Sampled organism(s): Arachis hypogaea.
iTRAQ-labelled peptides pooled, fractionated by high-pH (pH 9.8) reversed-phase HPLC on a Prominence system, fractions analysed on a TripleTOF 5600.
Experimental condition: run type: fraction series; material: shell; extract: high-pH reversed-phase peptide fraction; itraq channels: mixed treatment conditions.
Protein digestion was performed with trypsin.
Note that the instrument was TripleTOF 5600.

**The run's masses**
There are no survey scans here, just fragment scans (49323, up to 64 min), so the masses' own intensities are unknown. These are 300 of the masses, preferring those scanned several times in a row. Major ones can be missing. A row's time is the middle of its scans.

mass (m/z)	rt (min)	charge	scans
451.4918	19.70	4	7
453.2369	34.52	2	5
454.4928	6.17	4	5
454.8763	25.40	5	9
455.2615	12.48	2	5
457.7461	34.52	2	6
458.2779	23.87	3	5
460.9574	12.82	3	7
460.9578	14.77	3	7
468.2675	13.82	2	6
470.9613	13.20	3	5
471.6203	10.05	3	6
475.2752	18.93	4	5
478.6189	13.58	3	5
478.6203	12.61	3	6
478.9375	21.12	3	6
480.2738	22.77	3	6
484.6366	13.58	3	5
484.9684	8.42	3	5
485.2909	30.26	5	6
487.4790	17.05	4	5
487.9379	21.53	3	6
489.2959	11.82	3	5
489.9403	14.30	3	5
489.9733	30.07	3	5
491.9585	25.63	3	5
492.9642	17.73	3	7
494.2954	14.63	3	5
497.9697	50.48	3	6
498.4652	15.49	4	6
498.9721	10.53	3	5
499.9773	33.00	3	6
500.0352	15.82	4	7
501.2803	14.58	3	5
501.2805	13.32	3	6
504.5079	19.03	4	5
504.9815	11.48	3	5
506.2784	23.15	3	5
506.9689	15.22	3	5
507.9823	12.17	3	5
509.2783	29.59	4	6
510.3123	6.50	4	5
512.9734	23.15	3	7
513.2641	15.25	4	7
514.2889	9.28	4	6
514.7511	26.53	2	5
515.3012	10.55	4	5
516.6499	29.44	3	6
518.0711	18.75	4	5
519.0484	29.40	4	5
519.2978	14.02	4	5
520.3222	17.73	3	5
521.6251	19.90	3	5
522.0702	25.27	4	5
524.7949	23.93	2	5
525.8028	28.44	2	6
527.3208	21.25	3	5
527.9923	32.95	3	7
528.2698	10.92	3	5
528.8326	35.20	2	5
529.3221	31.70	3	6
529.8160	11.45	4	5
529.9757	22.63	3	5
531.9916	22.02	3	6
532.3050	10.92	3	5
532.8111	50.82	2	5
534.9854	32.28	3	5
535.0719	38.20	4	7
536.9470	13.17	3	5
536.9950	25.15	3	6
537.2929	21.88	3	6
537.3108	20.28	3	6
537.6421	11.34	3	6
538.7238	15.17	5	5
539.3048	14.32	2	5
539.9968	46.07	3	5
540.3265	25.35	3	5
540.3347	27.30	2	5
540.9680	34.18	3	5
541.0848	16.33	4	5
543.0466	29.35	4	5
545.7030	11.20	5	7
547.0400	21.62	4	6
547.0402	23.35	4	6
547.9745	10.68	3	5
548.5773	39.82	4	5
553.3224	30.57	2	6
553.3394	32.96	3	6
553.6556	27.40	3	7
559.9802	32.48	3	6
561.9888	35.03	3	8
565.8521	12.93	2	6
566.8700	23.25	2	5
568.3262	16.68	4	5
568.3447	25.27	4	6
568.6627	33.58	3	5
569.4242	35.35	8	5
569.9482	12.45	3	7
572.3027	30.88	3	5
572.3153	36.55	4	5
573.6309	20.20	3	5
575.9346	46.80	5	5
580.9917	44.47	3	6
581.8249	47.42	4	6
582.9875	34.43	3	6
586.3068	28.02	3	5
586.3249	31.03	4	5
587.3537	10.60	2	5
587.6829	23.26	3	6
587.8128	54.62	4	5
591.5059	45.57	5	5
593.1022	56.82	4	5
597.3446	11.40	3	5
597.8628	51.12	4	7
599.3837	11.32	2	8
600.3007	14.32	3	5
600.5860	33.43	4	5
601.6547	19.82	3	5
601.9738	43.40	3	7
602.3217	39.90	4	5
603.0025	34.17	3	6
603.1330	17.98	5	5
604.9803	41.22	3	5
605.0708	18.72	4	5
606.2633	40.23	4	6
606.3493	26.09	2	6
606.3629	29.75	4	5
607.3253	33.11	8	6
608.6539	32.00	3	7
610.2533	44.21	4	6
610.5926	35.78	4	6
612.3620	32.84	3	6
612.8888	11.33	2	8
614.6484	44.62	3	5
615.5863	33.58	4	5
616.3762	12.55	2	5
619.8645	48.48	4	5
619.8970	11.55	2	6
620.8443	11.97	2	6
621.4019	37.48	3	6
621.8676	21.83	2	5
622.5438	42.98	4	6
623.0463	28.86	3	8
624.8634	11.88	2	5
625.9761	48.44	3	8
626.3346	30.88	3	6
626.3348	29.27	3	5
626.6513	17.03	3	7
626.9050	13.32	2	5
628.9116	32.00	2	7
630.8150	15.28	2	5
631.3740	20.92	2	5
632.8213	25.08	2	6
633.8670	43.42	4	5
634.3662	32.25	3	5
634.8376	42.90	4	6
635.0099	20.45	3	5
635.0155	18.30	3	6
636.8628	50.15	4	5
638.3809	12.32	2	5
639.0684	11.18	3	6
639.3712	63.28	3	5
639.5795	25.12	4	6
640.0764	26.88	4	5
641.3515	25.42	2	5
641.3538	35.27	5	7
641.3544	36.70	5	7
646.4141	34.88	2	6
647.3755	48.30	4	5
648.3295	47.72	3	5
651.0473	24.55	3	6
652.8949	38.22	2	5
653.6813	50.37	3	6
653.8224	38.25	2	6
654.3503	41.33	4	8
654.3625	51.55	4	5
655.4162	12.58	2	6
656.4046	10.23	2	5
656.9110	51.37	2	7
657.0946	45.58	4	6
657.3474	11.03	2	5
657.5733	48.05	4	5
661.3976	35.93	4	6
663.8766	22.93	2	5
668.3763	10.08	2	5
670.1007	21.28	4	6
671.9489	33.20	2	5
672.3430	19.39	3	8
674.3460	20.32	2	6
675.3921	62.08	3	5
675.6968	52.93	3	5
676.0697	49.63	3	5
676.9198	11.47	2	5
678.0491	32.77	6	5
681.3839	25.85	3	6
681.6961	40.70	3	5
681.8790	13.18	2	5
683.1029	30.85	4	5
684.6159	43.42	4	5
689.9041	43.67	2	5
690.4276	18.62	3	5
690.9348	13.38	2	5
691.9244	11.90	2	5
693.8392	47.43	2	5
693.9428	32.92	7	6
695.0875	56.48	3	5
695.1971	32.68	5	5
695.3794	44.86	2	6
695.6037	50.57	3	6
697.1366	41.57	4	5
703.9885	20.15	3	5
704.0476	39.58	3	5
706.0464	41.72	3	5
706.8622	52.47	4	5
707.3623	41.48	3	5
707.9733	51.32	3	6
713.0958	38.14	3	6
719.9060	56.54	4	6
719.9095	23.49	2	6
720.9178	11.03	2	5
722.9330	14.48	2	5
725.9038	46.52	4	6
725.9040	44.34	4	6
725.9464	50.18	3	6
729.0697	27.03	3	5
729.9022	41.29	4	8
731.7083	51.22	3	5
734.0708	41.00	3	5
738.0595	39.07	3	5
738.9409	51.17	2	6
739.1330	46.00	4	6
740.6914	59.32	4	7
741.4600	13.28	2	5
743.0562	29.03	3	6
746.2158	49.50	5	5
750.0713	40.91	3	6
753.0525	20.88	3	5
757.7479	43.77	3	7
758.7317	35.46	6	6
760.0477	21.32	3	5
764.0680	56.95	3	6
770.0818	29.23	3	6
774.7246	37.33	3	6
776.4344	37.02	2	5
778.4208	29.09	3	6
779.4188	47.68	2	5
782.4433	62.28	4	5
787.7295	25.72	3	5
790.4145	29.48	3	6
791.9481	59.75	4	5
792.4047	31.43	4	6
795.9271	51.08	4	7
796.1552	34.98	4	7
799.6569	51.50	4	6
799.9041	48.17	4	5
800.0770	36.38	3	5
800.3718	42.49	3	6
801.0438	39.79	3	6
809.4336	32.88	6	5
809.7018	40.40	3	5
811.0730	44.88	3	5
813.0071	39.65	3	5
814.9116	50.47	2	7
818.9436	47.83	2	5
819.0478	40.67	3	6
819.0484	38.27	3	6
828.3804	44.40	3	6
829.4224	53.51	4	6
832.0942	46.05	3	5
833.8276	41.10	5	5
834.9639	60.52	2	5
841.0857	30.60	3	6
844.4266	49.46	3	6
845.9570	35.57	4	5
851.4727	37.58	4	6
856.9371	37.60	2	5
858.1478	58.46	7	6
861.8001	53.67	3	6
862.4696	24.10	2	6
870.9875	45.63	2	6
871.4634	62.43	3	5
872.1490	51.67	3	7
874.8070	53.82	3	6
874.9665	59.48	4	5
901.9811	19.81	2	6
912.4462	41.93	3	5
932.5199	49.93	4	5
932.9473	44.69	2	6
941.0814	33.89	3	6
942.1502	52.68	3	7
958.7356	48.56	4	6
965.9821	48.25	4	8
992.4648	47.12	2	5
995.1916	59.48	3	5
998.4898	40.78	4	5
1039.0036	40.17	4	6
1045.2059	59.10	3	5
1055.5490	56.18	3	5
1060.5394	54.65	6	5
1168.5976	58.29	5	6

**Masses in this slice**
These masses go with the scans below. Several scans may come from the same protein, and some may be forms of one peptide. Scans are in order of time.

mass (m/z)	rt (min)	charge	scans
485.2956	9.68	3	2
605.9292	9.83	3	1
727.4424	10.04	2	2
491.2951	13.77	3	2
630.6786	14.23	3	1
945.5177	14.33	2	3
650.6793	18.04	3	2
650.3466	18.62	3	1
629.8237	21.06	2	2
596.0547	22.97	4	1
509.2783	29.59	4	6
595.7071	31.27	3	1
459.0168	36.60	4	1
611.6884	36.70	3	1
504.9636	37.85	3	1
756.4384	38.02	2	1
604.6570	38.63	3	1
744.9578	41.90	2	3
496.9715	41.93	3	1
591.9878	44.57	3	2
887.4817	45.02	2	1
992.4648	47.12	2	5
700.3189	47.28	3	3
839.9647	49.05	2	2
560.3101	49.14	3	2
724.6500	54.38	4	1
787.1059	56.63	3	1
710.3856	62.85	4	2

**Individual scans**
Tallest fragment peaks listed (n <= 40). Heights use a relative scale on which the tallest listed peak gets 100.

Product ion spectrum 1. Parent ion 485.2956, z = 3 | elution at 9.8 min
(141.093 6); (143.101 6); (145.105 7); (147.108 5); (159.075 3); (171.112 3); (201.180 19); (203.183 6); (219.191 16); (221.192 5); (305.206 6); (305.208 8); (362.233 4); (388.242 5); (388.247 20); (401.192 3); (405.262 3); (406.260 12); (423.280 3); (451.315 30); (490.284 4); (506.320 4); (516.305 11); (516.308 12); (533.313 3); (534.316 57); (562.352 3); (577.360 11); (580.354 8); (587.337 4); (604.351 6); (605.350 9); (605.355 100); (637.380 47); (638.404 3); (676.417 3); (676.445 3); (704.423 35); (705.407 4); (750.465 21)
Fragment annotation: 451.315 is y1 +K(itraq8); 580.354 is y2 +E; 637.380 is y3 +G; 750.465 is y4 +L; 406.260 is b1 +(itraq8)-T; 534.316 is b2 +Q; 605.355 is b3 +A; 704.423 is b4 +V; 562.352 is y2-H2O; 516.305 is y7-NH3++; 516.308 is b2-H2O; 587.337 is b3-H2O; 506.320 is a2; 577.360 is a3; 171.112 is int(AV)
Candidate peptides:
#1 (itraq8)-TQAVLGEK(itraq8) 99%
From: 40S ribosomal protein S3 (Ahy_A01g001693, A0A0A6ZDX8)

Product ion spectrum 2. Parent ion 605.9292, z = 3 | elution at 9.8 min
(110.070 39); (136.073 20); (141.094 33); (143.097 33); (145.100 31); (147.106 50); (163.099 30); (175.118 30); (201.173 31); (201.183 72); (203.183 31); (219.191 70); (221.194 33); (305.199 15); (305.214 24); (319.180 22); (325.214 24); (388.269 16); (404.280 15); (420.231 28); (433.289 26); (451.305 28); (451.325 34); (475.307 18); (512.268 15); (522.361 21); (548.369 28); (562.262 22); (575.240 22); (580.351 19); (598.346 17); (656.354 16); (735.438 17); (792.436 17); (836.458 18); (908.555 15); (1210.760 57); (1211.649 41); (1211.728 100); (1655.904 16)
Fragment annotation: none made
Candidate peptides: no reliable match

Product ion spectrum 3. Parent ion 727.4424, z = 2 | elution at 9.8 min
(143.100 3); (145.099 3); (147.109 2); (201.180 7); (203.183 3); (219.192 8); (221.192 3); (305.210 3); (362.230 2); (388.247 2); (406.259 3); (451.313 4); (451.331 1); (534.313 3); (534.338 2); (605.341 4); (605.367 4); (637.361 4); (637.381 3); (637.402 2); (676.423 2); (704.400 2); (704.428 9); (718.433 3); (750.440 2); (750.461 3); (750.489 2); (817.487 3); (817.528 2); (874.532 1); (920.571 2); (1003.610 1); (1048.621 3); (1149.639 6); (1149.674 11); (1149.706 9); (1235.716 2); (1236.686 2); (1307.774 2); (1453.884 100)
Same neutral mass as scan 1, in a different charge state and at about the same time. Recurring here: scan 1's b1, b2, b3, b4, y1, y3 and y4.
Fragment annotation: 451.313 is y1 +K(itraq8); 637.381 is y3 +GE; 750.461 is y4 +L; 920.571 is y6 +AV; 1048.621 is y7 +Q; 406.259 is b1 +(itraq8)-T; 534.313 is b2 +Q; 605.367 is b3 +A; 704.428 is b4 +V; 874.532 is b6 +LG; 718.433 is precursor-H2O++; 1453.884 is precursor; 305.210 is tag ion
Candidate peptides:
#1 (itraq8)-TQAVLGEK(itraq8) 99%
From: 40S ribosomal protein S3 (Ahy_A01g001693, A0A0A6ZDX8)

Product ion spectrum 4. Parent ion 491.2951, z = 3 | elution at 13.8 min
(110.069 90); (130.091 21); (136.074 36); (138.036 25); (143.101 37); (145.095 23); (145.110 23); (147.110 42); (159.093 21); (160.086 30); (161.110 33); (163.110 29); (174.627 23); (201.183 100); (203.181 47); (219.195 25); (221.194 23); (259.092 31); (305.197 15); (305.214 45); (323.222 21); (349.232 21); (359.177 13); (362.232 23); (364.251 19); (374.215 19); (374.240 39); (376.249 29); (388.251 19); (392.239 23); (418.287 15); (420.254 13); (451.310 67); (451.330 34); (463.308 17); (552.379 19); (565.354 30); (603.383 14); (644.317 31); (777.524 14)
Fragment annotation: none made
Candidate peptides: not identified

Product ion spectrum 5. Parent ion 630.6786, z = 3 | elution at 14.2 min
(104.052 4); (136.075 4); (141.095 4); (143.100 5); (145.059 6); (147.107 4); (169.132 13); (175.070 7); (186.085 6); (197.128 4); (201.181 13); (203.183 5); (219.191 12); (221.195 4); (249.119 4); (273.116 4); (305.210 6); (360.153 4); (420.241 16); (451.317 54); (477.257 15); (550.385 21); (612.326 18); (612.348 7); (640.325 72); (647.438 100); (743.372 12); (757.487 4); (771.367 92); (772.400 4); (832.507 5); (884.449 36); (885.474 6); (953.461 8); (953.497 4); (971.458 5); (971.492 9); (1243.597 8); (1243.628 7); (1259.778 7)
Fragment annotation: 451.317 is y1 +K(itraq8); 550.385 is y2 +V; 647.438 is y3 +P; 832.507 is y5 +GQ; 420.241 is b1 +(itraq8)-D; 477.257 is b2 +G; 640.325 is b3 +Y; 771.367 is b4 +M; 884.449 is b5 +I; 971.492 is b6 +S; 1243.597 is b9 +SGQ; 757.487 is y4-H2O; 953.461 is b6-H2O; 612.326 is a3; 743.372 is a4; 145.059 is int(SG); 169.132 is int(PV-CO); 175.070 is int(SS); 197.128 is int(PV); 360.153 is int(SSGQ); 104.052 is immonium M; 136.075 is immonium Y; 305.210 is tag ion
Candidate peptides:
#1 (itraq8)-DGYMISSGQPVK(itraq8) 99%
From: 40S ribosomal protein S3 (Ahy_A01g001693, A0A0A6ZDX8)

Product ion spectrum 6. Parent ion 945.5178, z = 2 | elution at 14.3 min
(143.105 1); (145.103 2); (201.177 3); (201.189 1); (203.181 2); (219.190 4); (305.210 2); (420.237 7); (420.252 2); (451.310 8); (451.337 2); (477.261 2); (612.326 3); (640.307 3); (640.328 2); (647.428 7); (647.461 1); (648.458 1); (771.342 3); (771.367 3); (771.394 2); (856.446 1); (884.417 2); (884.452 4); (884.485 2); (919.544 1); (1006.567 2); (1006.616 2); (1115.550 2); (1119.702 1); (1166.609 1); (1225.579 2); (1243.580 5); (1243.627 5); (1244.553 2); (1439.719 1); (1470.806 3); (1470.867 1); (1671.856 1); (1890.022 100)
Same neutral mass as scan 5, in a different charge state and at about the same time. The peaks in common include that scan's b1, b2, b3, b4, b5, b9, y1 and y3.
Fragment annotation: 451.310 is y1 +K(itraq8); 647.428 is y3 +PV; 919.544 is y6 +SGQ; 1006.567 is y7 +S; 1470.806 is y11; 420.237 is b1 +(itraq8)-D; 477.261 is b2 +G; 640.328 is b3 +Y; 771.367 is b4 +M; 884.452 is b5 +I; 1115.550 is b8 +SSG; 1243.580 is b9 +Q; 1439.719 is b11 +PV; 1225.579 is b9-H2O; 612.326 is a3; 1890.022 is precursor; 305.210 is tag ion
Candidate peptides:
#1 (itraq8)-DGYMISSGQPVK(itraq8) 99%
From: 40S ribosomal protein S3 (Ahy_A01g001693, A0A0A6ZDX8)

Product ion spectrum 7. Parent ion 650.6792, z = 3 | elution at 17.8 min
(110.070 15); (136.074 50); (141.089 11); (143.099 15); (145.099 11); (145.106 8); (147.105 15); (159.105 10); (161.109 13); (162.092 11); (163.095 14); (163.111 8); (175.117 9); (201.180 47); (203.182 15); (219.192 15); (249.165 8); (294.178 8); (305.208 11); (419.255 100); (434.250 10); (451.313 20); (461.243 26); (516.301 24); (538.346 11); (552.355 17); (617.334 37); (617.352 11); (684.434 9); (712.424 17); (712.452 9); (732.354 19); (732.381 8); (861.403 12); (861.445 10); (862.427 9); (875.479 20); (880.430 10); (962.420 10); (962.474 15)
Fragment annotation: 175.117 is y1 +R; 461.243 is y4 +AQS; 617.334 is y6 +GV; 732.354 is y7 +N(deam); 861.403 is y8 +E; 419.255 is b1 +(itraq8)-N; 516.301 is b2 +P; 712.424 is b4 +PV; 875.479 is b5 +Y; 294.178 is int(PPV); 136.074 is immonium Y; 305.208 is tag ion
Candidate peptides:
#1 (itraq8)-NPPVYITEN(deam)GVAQSR 90%
From: Beta-glucosidase (Ahy_B08g091286, A0A444Y206)

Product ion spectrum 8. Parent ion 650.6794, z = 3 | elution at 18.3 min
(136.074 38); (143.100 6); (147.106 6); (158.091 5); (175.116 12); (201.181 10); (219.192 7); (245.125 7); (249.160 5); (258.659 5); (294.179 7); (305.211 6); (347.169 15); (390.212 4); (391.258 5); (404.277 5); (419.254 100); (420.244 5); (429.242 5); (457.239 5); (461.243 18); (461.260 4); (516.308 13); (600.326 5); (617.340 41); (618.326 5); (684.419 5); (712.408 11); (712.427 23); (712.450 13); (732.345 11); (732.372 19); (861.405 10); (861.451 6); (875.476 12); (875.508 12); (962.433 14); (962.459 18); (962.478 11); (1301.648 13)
Same precursor as scan 7 and at about the same time. Shared peaks include scan 7's b1, b2, b4, y1, y4, y6 and y8.
Fragment annotation: 175.116 is y1 +R; 390.212 is y3 +QS; 461.243 is y4 +A; 617.340 is y6 +GV; 732.372 is y7 +N(deam); 861.405 is y8 +E; 962.459 is y9 +T; 419.254 is b1 +(itraq8)-N; 516.308 is b2 +P; 712.427 is b4 +PV; 875.508 is b5 +Y; 158.091 is y1-NH3; 245.125 is y2-NH3; 391.258 is a1; 294.179 is int(PPV); 136.074 is immonium Y; 305.211 is tag ion
Candidate peptides:
#1 (itraq8)-NPPVYITEN(deam)GVAQSR 98%
From: Beta-glucosidase (Ahy_B08g091286, A0A444Y206)

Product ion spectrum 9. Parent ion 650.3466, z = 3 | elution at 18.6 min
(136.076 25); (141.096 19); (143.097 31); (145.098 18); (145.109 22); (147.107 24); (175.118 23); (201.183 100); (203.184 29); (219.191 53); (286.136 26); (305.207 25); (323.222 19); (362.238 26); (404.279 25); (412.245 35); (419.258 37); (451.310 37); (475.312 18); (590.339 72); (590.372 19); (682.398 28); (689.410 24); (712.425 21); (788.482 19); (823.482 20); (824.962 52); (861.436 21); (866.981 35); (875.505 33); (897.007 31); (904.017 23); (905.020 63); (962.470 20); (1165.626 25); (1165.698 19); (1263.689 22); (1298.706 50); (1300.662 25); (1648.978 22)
Against scan 7, this peptide measures about 1.00 Da lighter. Shared peaks include scan 7's b1, b4 and y1.
Fragment annotation: 175.118 is y1 +R; 419.258 is b1 +(itraq8)-N; 712.425 is b4 +PPV; 875.505 is b5 +Y; 136.076 is immonium Y
Candidate peptides:
#1 (itraq8)-NPPVYITENGVAQSR 50%
#2 another sequence or form 50%
From: Beta-glucosidase (Ahy_B08g091286, A0A444Y206), if the peptide is right

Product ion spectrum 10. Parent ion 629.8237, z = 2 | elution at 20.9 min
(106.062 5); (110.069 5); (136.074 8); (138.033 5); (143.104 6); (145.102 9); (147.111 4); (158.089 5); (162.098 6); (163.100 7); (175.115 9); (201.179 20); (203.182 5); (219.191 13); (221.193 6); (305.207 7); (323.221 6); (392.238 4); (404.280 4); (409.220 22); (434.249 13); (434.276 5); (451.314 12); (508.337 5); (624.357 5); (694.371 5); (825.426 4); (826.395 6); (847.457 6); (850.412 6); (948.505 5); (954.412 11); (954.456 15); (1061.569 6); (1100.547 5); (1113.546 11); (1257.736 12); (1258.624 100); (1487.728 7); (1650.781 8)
Fragment annotation: 409.220 is y3 +SFR; 434.249 is b1 +(itraq8)-E; 850.412 is b5
Candidate peptides:
#1 (itraq8)-EMGLDSFR 85%
#2 another sequence or form 15%
From: Beta-glucosidase (Ahy_B08g091286, A0A444Y206)

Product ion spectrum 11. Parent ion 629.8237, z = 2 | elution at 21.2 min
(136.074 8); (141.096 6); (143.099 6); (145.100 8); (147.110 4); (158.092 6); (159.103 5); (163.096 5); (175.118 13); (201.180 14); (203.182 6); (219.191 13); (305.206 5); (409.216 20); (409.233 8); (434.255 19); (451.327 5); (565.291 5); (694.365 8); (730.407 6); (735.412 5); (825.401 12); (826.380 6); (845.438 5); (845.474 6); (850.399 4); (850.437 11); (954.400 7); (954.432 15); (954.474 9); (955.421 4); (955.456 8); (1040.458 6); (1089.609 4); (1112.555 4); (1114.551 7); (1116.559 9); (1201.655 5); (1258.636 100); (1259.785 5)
Fragment annotation: 175.118 is y1 +R; 409.216 is y3 +SF; 694.365 is y6 +GLD; 825.401 is y7 +M; 434.255 is b1 +(itraq8)-E; 565.291 is b2 +M; 735.412 is b4 +GL; 850.437 is b5 +D; 158.092 is y1-NH3
Candidate peptides:
#1 (itraq8)-EMGLDSFR 99%
From: Beta-glucosidase (Ahy_B08g091286, A0A444Y206)

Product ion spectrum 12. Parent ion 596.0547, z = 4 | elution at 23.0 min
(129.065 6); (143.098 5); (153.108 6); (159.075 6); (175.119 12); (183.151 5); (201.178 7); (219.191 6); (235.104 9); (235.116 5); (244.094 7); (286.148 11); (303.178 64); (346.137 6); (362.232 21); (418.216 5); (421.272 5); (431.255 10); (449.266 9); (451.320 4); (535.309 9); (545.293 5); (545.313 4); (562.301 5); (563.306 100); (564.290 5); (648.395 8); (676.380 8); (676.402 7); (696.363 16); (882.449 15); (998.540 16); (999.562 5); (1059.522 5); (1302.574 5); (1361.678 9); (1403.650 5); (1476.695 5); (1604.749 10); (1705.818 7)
Fragment annotation: 175.119 is y1 +R; 303.178 is y2 +Q; 998.540 is y8; 1361.678 is y11 +FTD; 1476.695 is y12 +D; 1604.749 is y14 +GA; 1705.818 is y15 +T; 362.232 is b1 +(itraq8)-G; 449.266 is b2 +S; 563.306 is b3 +N; 676.402 is b4 +I; 286.148 is y2-NH3; 882.449 is y7-NH3; 431.255 is b2-H2O; 545.293 is b3-H2O; 421.272 is a2; 535.309 is a3; 648.395 is a4; 129.065 is int(GA); 159.075 is int(TG); 244.094 is int(DQ)
Candidate peptides:
#1 (itraq8)-GSNITGADFTDVPLRDDQR 99%
From: Thylakoid lumenal 15 kDa protein (Ahy_B03g063062, A0A444ZW84)

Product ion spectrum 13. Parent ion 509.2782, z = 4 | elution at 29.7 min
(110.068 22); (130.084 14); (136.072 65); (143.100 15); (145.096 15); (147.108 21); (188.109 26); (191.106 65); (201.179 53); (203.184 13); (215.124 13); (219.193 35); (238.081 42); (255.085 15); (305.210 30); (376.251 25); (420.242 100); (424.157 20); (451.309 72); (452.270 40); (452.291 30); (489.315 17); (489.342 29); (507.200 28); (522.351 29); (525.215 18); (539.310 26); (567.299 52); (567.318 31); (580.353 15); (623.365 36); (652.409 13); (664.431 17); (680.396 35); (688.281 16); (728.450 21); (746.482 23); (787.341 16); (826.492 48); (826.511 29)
Fragment annotation: 580.353 is y2 +EK(itraq8); 305.210 is tag ion
Candidate peptides:
#1 (itraq8)-FPENSVELYAEK(itraq8) 60%
#2 another sequence or form 40%
From: a variant or close relative of 40S ribosomal protein S3 (Ahy_A01g001693, A0A0A6ZDX8), if the peptide is right

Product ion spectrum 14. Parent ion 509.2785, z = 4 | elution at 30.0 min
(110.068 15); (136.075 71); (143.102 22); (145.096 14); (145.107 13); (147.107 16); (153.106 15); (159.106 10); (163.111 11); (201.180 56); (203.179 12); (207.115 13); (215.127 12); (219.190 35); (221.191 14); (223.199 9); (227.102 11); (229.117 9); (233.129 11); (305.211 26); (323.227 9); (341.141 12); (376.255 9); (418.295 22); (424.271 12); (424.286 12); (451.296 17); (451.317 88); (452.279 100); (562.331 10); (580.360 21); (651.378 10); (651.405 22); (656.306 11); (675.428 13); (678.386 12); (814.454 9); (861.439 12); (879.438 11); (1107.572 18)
Fragment annotation: 451.317 is y1 +K(itraq8); 580.360 is y2 +E; 651.405 is y3 +A; 814.454 is y4 +Y; 452.279 is b1 +(itraq8)-F; 678.386 is b3 +PE; 879.438 is b5 +NS; 1107.572 is b7 +VE; 861.439 is b5-H2O; 424.286 is a1; 227.102 is int(PE); 229.117 is int(VE); 136.075 is immonium Y; 305.211 is tag ion
Candidate peptides:
#1 (itraq8)-FPENSVELYAEK(itraq8) 99%
From: a variant or close relative of 40S ribosomal protein S3 (Ahy_A01g001693, A0A0A6ZDX8)

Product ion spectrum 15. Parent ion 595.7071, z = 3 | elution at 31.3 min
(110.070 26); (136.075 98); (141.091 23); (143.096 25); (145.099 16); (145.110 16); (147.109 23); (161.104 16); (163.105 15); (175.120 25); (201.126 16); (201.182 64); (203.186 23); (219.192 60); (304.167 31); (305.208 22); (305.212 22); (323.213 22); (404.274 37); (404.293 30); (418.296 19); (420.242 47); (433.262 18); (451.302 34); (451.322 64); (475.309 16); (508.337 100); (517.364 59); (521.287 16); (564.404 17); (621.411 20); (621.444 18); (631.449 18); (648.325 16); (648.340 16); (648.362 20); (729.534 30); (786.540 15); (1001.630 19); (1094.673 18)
Fragment annotation: 451.322 is y1 +K(itraq8); 508.337 is y2 +G; 621.411 is y3 +I; 404.274 is b1 +(itraq8)-V; 517.364 is b2 +L; 786.540 is b5 +IVG; 1001.630 is b8 +GTG; 136.075 is immonium Y; 305.212 is tag ion
Candidate peptides:
#1 (itraq8)-VLIVGGTGYIGK(itraq8) 99%
From: (+)-lariciresinol reductase (Ahy_Scaffold1g107361, A0A444WVN0)

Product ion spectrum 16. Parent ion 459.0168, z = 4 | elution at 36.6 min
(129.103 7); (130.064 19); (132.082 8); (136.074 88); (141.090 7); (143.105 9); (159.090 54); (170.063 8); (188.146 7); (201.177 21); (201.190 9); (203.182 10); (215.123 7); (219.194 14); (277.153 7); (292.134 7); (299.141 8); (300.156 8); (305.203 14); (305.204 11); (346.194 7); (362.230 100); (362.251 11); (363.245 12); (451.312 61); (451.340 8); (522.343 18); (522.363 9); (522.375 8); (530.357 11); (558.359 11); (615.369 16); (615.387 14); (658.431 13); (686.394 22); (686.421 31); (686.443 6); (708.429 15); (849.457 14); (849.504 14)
Fragment annotation: 451.312 is y1 +K(itraq8); 522.363 is y2 +A; 708.429 is y3 +W; 362.230 is b1 +(itraq8)-G; 558.359 is b3 +PV; 615.369 is b4 +G; 686.421 is b5 +A; 849.457 is b6 +Y; 530.357 is a3; 277.153 is int(YL); 136.074 is immonium Y; 159.090 is immonium W
Candidate peptides:
#1 (itraq8)-GPVGAYYLWAK(itraq8) 99%
From: Glucose-6-phosphate 1-dehydrogenase (Ahy_A06g027291, A0A445CN56)

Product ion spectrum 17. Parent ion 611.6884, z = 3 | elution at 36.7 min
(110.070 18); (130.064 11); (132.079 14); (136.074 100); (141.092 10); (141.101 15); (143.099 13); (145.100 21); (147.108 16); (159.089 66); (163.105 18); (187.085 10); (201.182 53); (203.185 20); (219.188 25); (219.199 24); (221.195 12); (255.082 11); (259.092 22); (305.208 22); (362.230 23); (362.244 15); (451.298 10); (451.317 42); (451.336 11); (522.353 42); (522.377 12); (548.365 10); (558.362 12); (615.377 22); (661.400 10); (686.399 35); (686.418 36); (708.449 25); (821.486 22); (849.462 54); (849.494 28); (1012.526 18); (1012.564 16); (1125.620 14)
The same neutral mass as scan 16, at another charge and at about the same time. The peaks in common include that scan's b1, b3, b4, b5, b6, y1 and y2.
Fragment annotation: 451.317 is y1 +K(itraq8); 522.353 is y2 +A; 708.449 is y3 +W; 362.230 is b1 +(itraq8)-G; 558.362 is b3 +PV; 615.377 is b4 +G; 686.418 is b5 +A; 849.462 is b6 +Y; 1012.526 is b7 +Y; 1125.620 is b8 +L; 136.074 is immonium Y
Candidate peptides:
#1 (itraq8)-GPVGAYYLWAK(itraq8) 99%
From: Glucose-6-phosphate 1-dehydrogenase (Ahy_A06g027291, A0A445CN56)

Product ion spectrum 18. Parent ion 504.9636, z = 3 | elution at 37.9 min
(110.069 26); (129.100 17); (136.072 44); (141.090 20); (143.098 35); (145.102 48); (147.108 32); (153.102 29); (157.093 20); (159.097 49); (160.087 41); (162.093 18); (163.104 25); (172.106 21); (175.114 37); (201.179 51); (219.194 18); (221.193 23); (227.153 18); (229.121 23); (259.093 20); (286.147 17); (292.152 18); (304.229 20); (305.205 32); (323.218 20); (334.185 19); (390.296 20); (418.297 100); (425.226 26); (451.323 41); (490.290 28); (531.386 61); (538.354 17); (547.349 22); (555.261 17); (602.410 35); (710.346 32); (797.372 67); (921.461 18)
Fragment annotation: 710.346 is y6; 797.372 is y7 +S; 418.297 is b1 +(itraq8)-I; 531.386 is b2 +L; 602.410 is b3 +A; 390.296 is a1
Candidate peptides:
#1 (itraq8)-ILALSGVEYSR at M+1 99%
From: Chalcone-flavonone isomerase family protein (Ahy_B09g099541, A0A444XU76)

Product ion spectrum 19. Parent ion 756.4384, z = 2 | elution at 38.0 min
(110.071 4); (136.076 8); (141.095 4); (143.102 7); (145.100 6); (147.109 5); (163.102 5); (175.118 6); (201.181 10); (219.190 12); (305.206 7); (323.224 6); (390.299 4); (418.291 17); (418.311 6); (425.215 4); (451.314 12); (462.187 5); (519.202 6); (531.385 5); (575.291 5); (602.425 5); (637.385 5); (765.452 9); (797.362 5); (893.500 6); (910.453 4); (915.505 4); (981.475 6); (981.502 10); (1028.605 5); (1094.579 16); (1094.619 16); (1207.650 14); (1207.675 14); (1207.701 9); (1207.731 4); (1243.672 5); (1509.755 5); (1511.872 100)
Fragment annotation: 175.118 is y1 +R; 425.215 is y3 +YS; 910.453 is y8; 981.502 is y9 +A; 1094.579 is y10 +L; 418.291 is b1 +(itraq8)-I; 531.385 is b2 +L; 602.425 is b3 +A; 390.299 is a1; 1511.872 is precursor; 136.076 is immonium Y
Candidate peptides:
#1 (itraq8)-ILALSGVEYSR 98%
From: Chalcone-flavonone isomerase family protein (Ahy_B09g099541, A0A444XU76)

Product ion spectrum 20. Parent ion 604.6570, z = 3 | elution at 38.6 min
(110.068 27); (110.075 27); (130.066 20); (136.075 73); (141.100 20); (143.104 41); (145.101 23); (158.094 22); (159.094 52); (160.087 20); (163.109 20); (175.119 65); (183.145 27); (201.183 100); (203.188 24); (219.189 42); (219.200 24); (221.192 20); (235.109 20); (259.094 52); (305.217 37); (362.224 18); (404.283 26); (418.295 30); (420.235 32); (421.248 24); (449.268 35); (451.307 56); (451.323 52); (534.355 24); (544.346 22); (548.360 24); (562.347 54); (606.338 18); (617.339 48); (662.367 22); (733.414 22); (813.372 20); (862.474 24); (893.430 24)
Fragment annotation: 175.119 is y1 +R; 449.268 is b2 +(itraq8)-GS; 562.347 is b3 +I; 158.094 is y1-NH3; 544.346 is b3-H2O; 534.355 is a3; 159.094 is immonium W
Candidate peptides:
#1 (itraq8)-GSIPLFWSQETSR 90%
From: SAC domain-containing protein (Ahy_B03g065208, A0A445A119)

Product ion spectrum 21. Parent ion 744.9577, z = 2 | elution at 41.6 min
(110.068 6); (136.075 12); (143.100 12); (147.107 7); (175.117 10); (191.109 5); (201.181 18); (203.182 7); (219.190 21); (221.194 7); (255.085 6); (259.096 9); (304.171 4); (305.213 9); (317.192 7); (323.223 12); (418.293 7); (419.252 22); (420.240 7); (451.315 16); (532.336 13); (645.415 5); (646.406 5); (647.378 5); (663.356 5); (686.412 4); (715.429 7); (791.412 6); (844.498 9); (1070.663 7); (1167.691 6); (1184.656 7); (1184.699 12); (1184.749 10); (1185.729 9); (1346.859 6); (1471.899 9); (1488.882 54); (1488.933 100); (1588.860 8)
Fragment annotation: 175.117 is y1 +R; 715.429 is y6; 1070.663 is y9 +LIE; 419.252 is b1 +(itraq8)-N; 532.336 is b2 +L; 645.415 is b3 +I; 1184.656 is b8-NH3
Candidate peptides:
#1 (itraq8)-NLIENLTVLR 90%
From: Glucose-6-phosphate 1-dehydrogenase (Ahy_A06g027291, A0A445CN56)

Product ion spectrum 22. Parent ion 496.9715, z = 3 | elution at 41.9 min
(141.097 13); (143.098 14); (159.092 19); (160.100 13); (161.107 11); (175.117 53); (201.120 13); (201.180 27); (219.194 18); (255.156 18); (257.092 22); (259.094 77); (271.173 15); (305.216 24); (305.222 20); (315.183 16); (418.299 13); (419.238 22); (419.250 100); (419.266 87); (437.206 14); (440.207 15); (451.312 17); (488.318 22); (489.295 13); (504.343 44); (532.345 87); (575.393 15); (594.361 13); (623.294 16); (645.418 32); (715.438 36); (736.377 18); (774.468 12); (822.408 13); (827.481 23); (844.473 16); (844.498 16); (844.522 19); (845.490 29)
Same neutral mass as scan 21, at another charge and at about the same time. The peaks in common include scan 21's b1, b2, b3, y1 and y6.
Fragment annotation: 175.117 is y1 +R; 488.318 is y4 +TVL; 715.438 is y6 +NL; 844.498 is y7 +E; 419.250 is b1 +(itraq8)-N; 532.345 is b2 +L; 645.418 is b3 +I; 774.468 is b4 +E; 271.173 is y2-NH3; 504.343 is a2
Candidate peptides:
#1 (itraq8)-NLIENLTVLR 99%
From: Glucose-6-phosphate 1-dehydrogenase (Ahy_A06g027291, A0A445CN56)

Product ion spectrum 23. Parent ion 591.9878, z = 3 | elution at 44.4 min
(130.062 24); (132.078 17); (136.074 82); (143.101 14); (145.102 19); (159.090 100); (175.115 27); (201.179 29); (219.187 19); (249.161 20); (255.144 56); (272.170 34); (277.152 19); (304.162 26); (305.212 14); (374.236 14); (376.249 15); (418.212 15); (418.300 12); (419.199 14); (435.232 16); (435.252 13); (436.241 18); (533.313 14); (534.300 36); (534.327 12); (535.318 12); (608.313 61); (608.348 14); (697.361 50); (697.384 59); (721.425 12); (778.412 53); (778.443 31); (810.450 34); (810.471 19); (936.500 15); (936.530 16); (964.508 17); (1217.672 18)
Fragment annotation: 175.115 is y1 +R; 272.170 is y2 +P; 435.232 is y3 +Y; 534.300 is y4 +V; 697.361 is y5 +Y; 810.450 is y6 +L; 608.313 is b3 +(itraq8)-STD; 778.412 is b5 +LG; 964.508 is b6 +W; 255.144 is y2-NH3; 418.212 is y3-NH3; 936.500 is a6; 277.152 is int(LY); 136.074 is immonium Y; 159.090 is immonium W; 305.212 is tag ion
Candidate peptides:
#1 (itraq8)-STDLGWLYVYPR 99%
From: Beta-glucosidase (Ahy_B08g091286, A0A444Y206)

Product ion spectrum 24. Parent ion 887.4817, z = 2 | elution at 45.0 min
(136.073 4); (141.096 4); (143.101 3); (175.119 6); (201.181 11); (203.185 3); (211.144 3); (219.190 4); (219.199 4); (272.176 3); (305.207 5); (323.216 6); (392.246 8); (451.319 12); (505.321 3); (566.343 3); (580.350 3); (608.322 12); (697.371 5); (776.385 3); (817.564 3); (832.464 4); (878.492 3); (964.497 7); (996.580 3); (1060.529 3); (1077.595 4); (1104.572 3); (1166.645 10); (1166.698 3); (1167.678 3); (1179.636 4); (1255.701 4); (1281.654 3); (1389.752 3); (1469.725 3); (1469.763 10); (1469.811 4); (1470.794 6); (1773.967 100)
Same neutral mass as scan 23, in a different charge state. Recurring here: that scan's b3, b6, y1, y2 and y5.
Fragment annotation: 175.119 is y1 +R; 272.176 is y2 +P; 697.371 is y5 +YVY; 1166.645 is y9; 1281.654 is y10 +D; 392.246 is b1 +(itraq8)-S; 608.322 is b3 +TD; 964.497 is b6 +LGW; 1077.595 is b7 +L; 1773.967 is precursor; 136.073 is immonium Y
Candidate peptides:
#1 (itraq8)-STDLGWLYVYPR 99%
From: Beta-glucosidase (Ahy_B08g091286, A0A444Y206)

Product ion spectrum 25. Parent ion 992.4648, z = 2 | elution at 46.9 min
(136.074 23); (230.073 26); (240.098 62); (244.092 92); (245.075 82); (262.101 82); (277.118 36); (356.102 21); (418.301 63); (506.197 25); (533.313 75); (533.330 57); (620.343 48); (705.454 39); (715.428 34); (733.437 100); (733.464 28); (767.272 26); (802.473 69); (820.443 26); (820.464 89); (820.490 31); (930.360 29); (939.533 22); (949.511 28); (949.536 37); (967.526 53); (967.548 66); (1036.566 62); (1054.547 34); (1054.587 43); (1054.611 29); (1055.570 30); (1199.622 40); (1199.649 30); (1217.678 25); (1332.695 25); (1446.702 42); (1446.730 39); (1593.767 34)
Fragment annotation: 767.272 is y6; 930.360 is y7 +Y; 418.301 is b1 +(itraq8)-L; 533.330 is b2 +D; 733.437 is b4 +SL; 820.464 is b5 +S; 967.548 is b6 +F; 1054.587 is b7 +S; 245.075 is y2-H2O; 715.428 is b4-H2O; 802.473 is b5-H2O; 949.536 is b6-H2O; 1036.566 is b7-H2O; 1199.622 is b8-H2O; 705.454 is a4; 277.118 is int(FE); 136.074 is immonium Y
Candidate peptides:
#1 (itraq8)-LDSLSFSYNNFEED 99%
From: Antifungal protein 1 (P86920)

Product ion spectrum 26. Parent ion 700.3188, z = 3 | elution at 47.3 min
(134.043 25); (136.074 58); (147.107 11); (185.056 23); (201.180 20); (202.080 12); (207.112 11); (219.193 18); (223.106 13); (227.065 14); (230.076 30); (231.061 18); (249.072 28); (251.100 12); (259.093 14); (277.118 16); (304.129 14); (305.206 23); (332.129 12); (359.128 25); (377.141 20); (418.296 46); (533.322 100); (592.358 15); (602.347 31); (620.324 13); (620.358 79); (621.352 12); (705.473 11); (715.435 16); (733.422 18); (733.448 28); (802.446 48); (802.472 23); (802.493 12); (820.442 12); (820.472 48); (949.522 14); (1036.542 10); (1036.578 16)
Relative to scan 25, the neutral mass is about 115.02 Da heavier. The peaks in common include that scan's b1, b2, b4 and b5.
Fragment annotation: 134.043 is y1 +D; 249.072 is y2 +D; 418.296 is b1 +(itraq8)-L; 533.322 is b2 +D; 620.358 is b3 +S; 733.448 is b4 +L; 820.472 is b5 +S; 231.061 is y2-H2O; 602.347 is b3-H2O; 715.435 is b4-H2O; 802.472 is b5-H2O; 949.522 is b6-H2O; 1036.578 is b7-H2O; 592.358 is a3; 259.093 is int(EE); 277.118 is int(FE); 136.074 is immonium Y
Candidate peptides:
#1 (itraq8)-LDSLSFSYNNFEEDD 99%
From: Antifungal protein 1 (P86920)

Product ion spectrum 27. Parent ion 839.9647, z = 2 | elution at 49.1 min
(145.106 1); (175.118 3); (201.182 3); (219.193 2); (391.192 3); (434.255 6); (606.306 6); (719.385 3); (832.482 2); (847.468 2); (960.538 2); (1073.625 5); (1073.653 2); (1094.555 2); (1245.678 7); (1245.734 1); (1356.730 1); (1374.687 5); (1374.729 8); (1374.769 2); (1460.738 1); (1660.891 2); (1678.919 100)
Fragment annotation: 175.118 is y1 +R; 391.192 is y3 +SE; 847.468 is y7; 960.538 is y8 +L; 1073.625 is y9 +I; 1245.678 is y11 +GD; 434.255 is b1 +(itraq8)-E; 606.306 is b3 +GD; 719.385 is b4 +I; 832.482 is b5 +L; 1678.919 is precursor
Candidate peptides:
#1 (itraq8)-EGDILTLLESER 99%
From: 40S ribosomal protein S28 (Ahy_A02g004981, A0A445E5C3)

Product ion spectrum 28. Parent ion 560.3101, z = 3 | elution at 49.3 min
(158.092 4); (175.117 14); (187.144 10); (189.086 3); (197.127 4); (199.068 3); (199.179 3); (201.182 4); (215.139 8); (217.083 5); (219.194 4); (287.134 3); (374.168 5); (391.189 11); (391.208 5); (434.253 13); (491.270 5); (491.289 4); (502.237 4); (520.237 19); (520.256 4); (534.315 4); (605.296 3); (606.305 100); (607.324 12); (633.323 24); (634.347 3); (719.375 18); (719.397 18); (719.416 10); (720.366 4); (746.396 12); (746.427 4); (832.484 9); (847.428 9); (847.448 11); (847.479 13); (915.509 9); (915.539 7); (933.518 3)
Same neutral mass as scan 27, in a different charge state and at about the same time. Recurring here: that scan's b1, b3, b4, b5, y1, y3 and y7.
Fragment annotation: 175.117 is y1 +R; 391.189 is y3 +SE; 520.237 is y4 +E; 633.323 is y5 +L; 746.396 is y6 +L; 847.448 is y7 +T; 434.253 is b1 +(itraq8)-E; 491.270 is b2 +G; 606.305 is b3 +D; 719.397 is b4 +I; 832.484 is b5 +L; 933.518 is b6 +T; 158.092 is y1-NH3; 287.134 is y2-NH3; 374.168 is y3-NH3; 915.509 is b6-H2O; 187.144 is int(LT-CO); 189.086 is int(ES-CO); 197.127 is int(LT-H2O); 215.139 is int(LT); 217.083 is int(ES)
Candidate peptides:
#1 (itraq8)-EGDILTLLESER 99%
From: 40S ribosomal protein S28 (Ahy_A02g004981, A0A445E5C3)

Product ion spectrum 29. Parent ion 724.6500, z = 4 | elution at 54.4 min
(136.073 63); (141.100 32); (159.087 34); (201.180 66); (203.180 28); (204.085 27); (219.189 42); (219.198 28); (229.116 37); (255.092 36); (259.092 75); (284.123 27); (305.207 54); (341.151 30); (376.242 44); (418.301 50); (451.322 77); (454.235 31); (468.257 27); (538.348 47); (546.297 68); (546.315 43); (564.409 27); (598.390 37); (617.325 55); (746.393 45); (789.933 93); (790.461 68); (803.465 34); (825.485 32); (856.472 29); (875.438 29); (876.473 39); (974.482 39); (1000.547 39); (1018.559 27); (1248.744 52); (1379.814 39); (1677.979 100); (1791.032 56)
Fragment annotation: 546.297 is y6; 617.325 is y7 +A; 746.393 is y8 +E; 875.438 is y9 +E; 974.482 is y10 +V; 418.301 is b1 +(itraq8)-L; 1248.744 is b5; 1379.814 is b6 +M; 1677.979 is b10; 1791.032 is b11 +L
Candidate peptides:
#1 (itraq8)-LK(itraq8)PWDMAAGVLMVEEAGGAVSR 90%
From: Inositol-1-monophosphatase (Ahy_B03g066265, A0A445A3U1)

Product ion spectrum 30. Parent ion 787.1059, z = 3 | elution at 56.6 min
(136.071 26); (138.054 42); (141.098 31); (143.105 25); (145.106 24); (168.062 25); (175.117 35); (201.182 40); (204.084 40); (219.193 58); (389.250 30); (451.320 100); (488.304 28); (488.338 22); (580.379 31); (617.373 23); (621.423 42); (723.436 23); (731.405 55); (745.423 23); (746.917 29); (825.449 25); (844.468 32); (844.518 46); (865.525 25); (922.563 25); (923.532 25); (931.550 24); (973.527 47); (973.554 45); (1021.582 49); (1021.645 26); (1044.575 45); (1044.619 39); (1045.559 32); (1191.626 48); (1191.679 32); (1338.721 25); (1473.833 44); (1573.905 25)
Fragment annotation: 175.117 is y1 +R; 389.250 is y3 +LT; 617.373 is y5 +EV; 731.405 is y6 +N; 973.527 is y8 +EL; 1044.575 is y9 +A; 1191.626 is y10 +F; 1338.721 is y11 +F; 580.379 is b2 +K(itraq8)F; 865.525 is b5 +VAD; 1021.582 is b7 +GV
Candidate peptides:
#1 K(itraq8)FVADGVFFAELNEVLTR 85%
#2 (itraq8)-KFVADGVFFAELNEVLTR 10%
From: 40S ribosomal protein S3 (Ahy_A01g001693, A0A0A6ZDX8)

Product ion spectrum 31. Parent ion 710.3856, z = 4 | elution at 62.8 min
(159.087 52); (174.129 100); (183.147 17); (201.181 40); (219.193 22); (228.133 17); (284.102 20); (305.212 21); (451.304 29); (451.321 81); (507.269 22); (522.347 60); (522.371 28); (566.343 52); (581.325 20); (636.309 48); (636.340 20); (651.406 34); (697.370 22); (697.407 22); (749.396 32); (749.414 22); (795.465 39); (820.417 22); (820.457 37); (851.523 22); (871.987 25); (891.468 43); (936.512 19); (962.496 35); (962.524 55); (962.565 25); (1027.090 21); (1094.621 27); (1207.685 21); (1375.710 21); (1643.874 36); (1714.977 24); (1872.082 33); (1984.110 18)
Fragment annotation: 451.321 is y1 +K(itraq8); 566.343 is y2 +D; 507.269 is b2 +(itraq8)-SD; 636.309 is b3 +E; 749.396 is b4 +L; 891.468 is b6 +AA; 1375.710 is b10; 305.212 is tag ion
Candidate peptides:
#1 (itraq8)-SDELAAAWNIISPILNEMDK(itraq8) 90%
From: Glucose-6-phosphate 1-dehydrogenase (Ahy_A06g027291, A0A445CN56)

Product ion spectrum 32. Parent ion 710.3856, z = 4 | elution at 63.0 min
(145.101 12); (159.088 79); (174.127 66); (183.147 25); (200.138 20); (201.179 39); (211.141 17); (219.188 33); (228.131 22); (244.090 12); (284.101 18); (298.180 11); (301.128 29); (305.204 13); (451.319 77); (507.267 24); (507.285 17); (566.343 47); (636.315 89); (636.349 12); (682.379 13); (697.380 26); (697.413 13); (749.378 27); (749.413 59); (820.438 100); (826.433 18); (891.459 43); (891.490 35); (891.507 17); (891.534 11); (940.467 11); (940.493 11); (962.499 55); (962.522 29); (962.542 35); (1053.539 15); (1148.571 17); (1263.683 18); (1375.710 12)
The same precursor as scan 31 and at about the same time. Recurring here: scan 31's b2, b3, b4, b6, b10, y1 and y2.
Fragment annotation: 451.319 is y1 +K(itraq8); 566.343 is y2 +D; 697.380 is y3 +M; 826.433 is y4 +E; 940.467 is y5 +N; 1053.539 is y6 +L; 1263.683 is y8 +PI; 507.267 is b2 +(itraq8)-SD; 636.315 is b3 +E; 749.413 is b4 +L; 820.438 is b5 +A; 891.459 is b6 +A; 962.499 is b7 +A; 1148.571 is b8 +W; 1375.710 is b10 +NI; 183.147 is int(PI-CO); 200.138 is int(NI-CO); 211.141 is int(PI); 228.131 is int(NI); 244.090 is int(NE); 301.128 is int(WN)
Candidate peptides:
#1 (itraq8)-SDELAAAWNIISPILNEMDK(itraq8) 99%
From: Glucose-6-phosphate 1-dehydrogenase (Ahy_A06g027291, A0A445CN56)

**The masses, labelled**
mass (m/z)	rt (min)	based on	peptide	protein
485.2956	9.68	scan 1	(itraq8)-TQAVLGEK(itraq8)	40S ribosomal protein S3 (A0A0A6ZDX8)
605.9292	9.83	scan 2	no label	-
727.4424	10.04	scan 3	(itraq8)-TQAVLGEK(itraq8)	40S ribosomal protein S3 (A0A0A6ZDX8)
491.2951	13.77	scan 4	no label	-
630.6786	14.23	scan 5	(itraq8)-DGYMISSGQPVK(itraq8)	40S ribosomal protein S3 (A0A0A6ZDX8)
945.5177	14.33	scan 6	(itraq8)-DGYMISSGQPVK(itraq8)	40S ribosomal protein S3 (A0A0A6ZDX8)
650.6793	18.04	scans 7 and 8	(itraq8)-NPPVYITEN(deam)GVAQSR	Beta-glucosidase (A0A444Y206)
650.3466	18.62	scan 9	(itraq8)-NPPVYITENGVAQSR (uncertain)	Beta-glucosidase (A0A444Y206), if the peptide is right
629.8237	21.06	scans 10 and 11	(itraq8)-EMGLDSFR	Beta-glucosidase (A0A444Y206)
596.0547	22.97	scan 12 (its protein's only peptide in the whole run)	(itraq8)-GSNITGADFTDVPLRDDQR	Thylakoid lumenal 15 kDa protein (A0A444ZW84) (rests on one peptide)
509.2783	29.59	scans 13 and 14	(itraq8)-FPENSVELYAEK(itraq8)	a variant or close relative of 40S ribosomal protein S3 (A0A0A6ZDX8)
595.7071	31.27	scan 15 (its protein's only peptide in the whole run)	(itraq8)-VLIVGGTGYIGK(itraq8)	(+)-lariciresinol reductase (A0A444WVN0) (rests on one peptide)
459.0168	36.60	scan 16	(itraq8)-GPVGAYYLWAK(itraq8)	Glucose-6-phosphate 1-dehydrogenase (A0A445CN56)
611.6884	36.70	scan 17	(itraq8)-GPVGAYYLWAK(itraq8)	Glucose-6-phosphate 1-dehydrogenase (A0A445CN56)
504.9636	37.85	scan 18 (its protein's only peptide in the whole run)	(itraq8)-ILALSGVEYSR at M+1	Chalcone-flavonone isomerase family protein (A0A444XU76) (rests on one peptide)
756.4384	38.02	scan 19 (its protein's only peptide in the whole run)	(itraq8)-ILALSGVEYSR	Chalcone-flavonone isomerase family protein (A0A444XU76) (rests on one peptide)
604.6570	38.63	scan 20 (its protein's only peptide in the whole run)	(itraq8)-GSIPLFWSQETSR	SAC domain-containing protein (A0A445A119) (rests on one peptide)
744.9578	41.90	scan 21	(itraq8)-NLIENLTVLR	Glucose-6-phosphate 1-dehydrogenase (A0A445CN56)
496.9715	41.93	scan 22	(itraq8)-NLIENLTVLR	Glucose-6-phosphate 1-dehydrogenase (A0A445CN56)
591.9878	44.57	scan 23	(itraq8)-STDLGWLYVYPR	Beta-glucosidase (A0A444Y206)
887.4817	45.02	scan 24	(itraq8)-STDLGWLYVYPR	Beta-glucosidase (A0A444Y206)
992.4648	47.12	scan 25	(itraq8)-LDSLSFSYNNFEED	Antifungal protein 1 (P86920)
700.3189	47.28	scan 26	(itraq8)-LDSLSFSYNNFEEDD	Antifungal protein 1 (P86920)
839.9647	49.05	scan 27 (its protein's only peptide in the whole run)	(itraq8)-EGDILTLLESER	40S ribosomal protein S28 (A0A445E5C3) (rests on one peptide)
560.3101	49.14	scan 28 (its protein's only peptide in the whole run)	(itraq8)-EGDILTLLESER	40S ribosomal protein S28 (A0A445E5C3) (rests on one peptide)
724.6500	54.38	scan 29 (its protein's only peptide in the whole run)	(itraq8)-LK(itraq8)PWDMAAGVLMVEEAGGAVSR	Inositol-1-monophosphatase (A0A445A3U1) (rests on one peptide)
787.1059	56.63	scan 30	K(itraq8)FVADGVFFAELNEVLTR (site uncertain)	40S ribosomal protein S3 (A0A0A6ZDX8)
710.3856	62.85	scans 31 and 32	(itraq8)-SDELAAAWNIISPILNEMDK(itraq8)	Glucose-6-phosphate 1-dehydrogenase (A0A445CN56)

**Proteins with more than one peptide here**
- Scans 1, 3, 5, 6, 14 and 30: 4 peptides of 40S ribosomal protein S3 (Ahy_A01g001693, A0A0A6ZDX8) or of its close relatives. Scan 13 may belong here too.
- Scans 7, 8, 10, 11, 23 and 24: 3 peptides of Beta-glucosidase (Ahy_B08g091286, A0A444Y206). These scans cover residues 120-127, 395-406 and 421-435 of its 521 residues. Scan 9 may belong here too.
- Scans 16, 17, 21, 22, 31 and 32: 3 peptides of Glucose-6-phosphate 1-dehydrogenase (Ahy_A06g027291, A0A445CN56). These scans cover residues 810-819, 1038-1057 and 1071-1081 of its 1089 residues.
- Scans 25 and 26: 2 peptides of Antifungal protein 1 (P86920). These scans cover residues 1-15 of its 15 residues.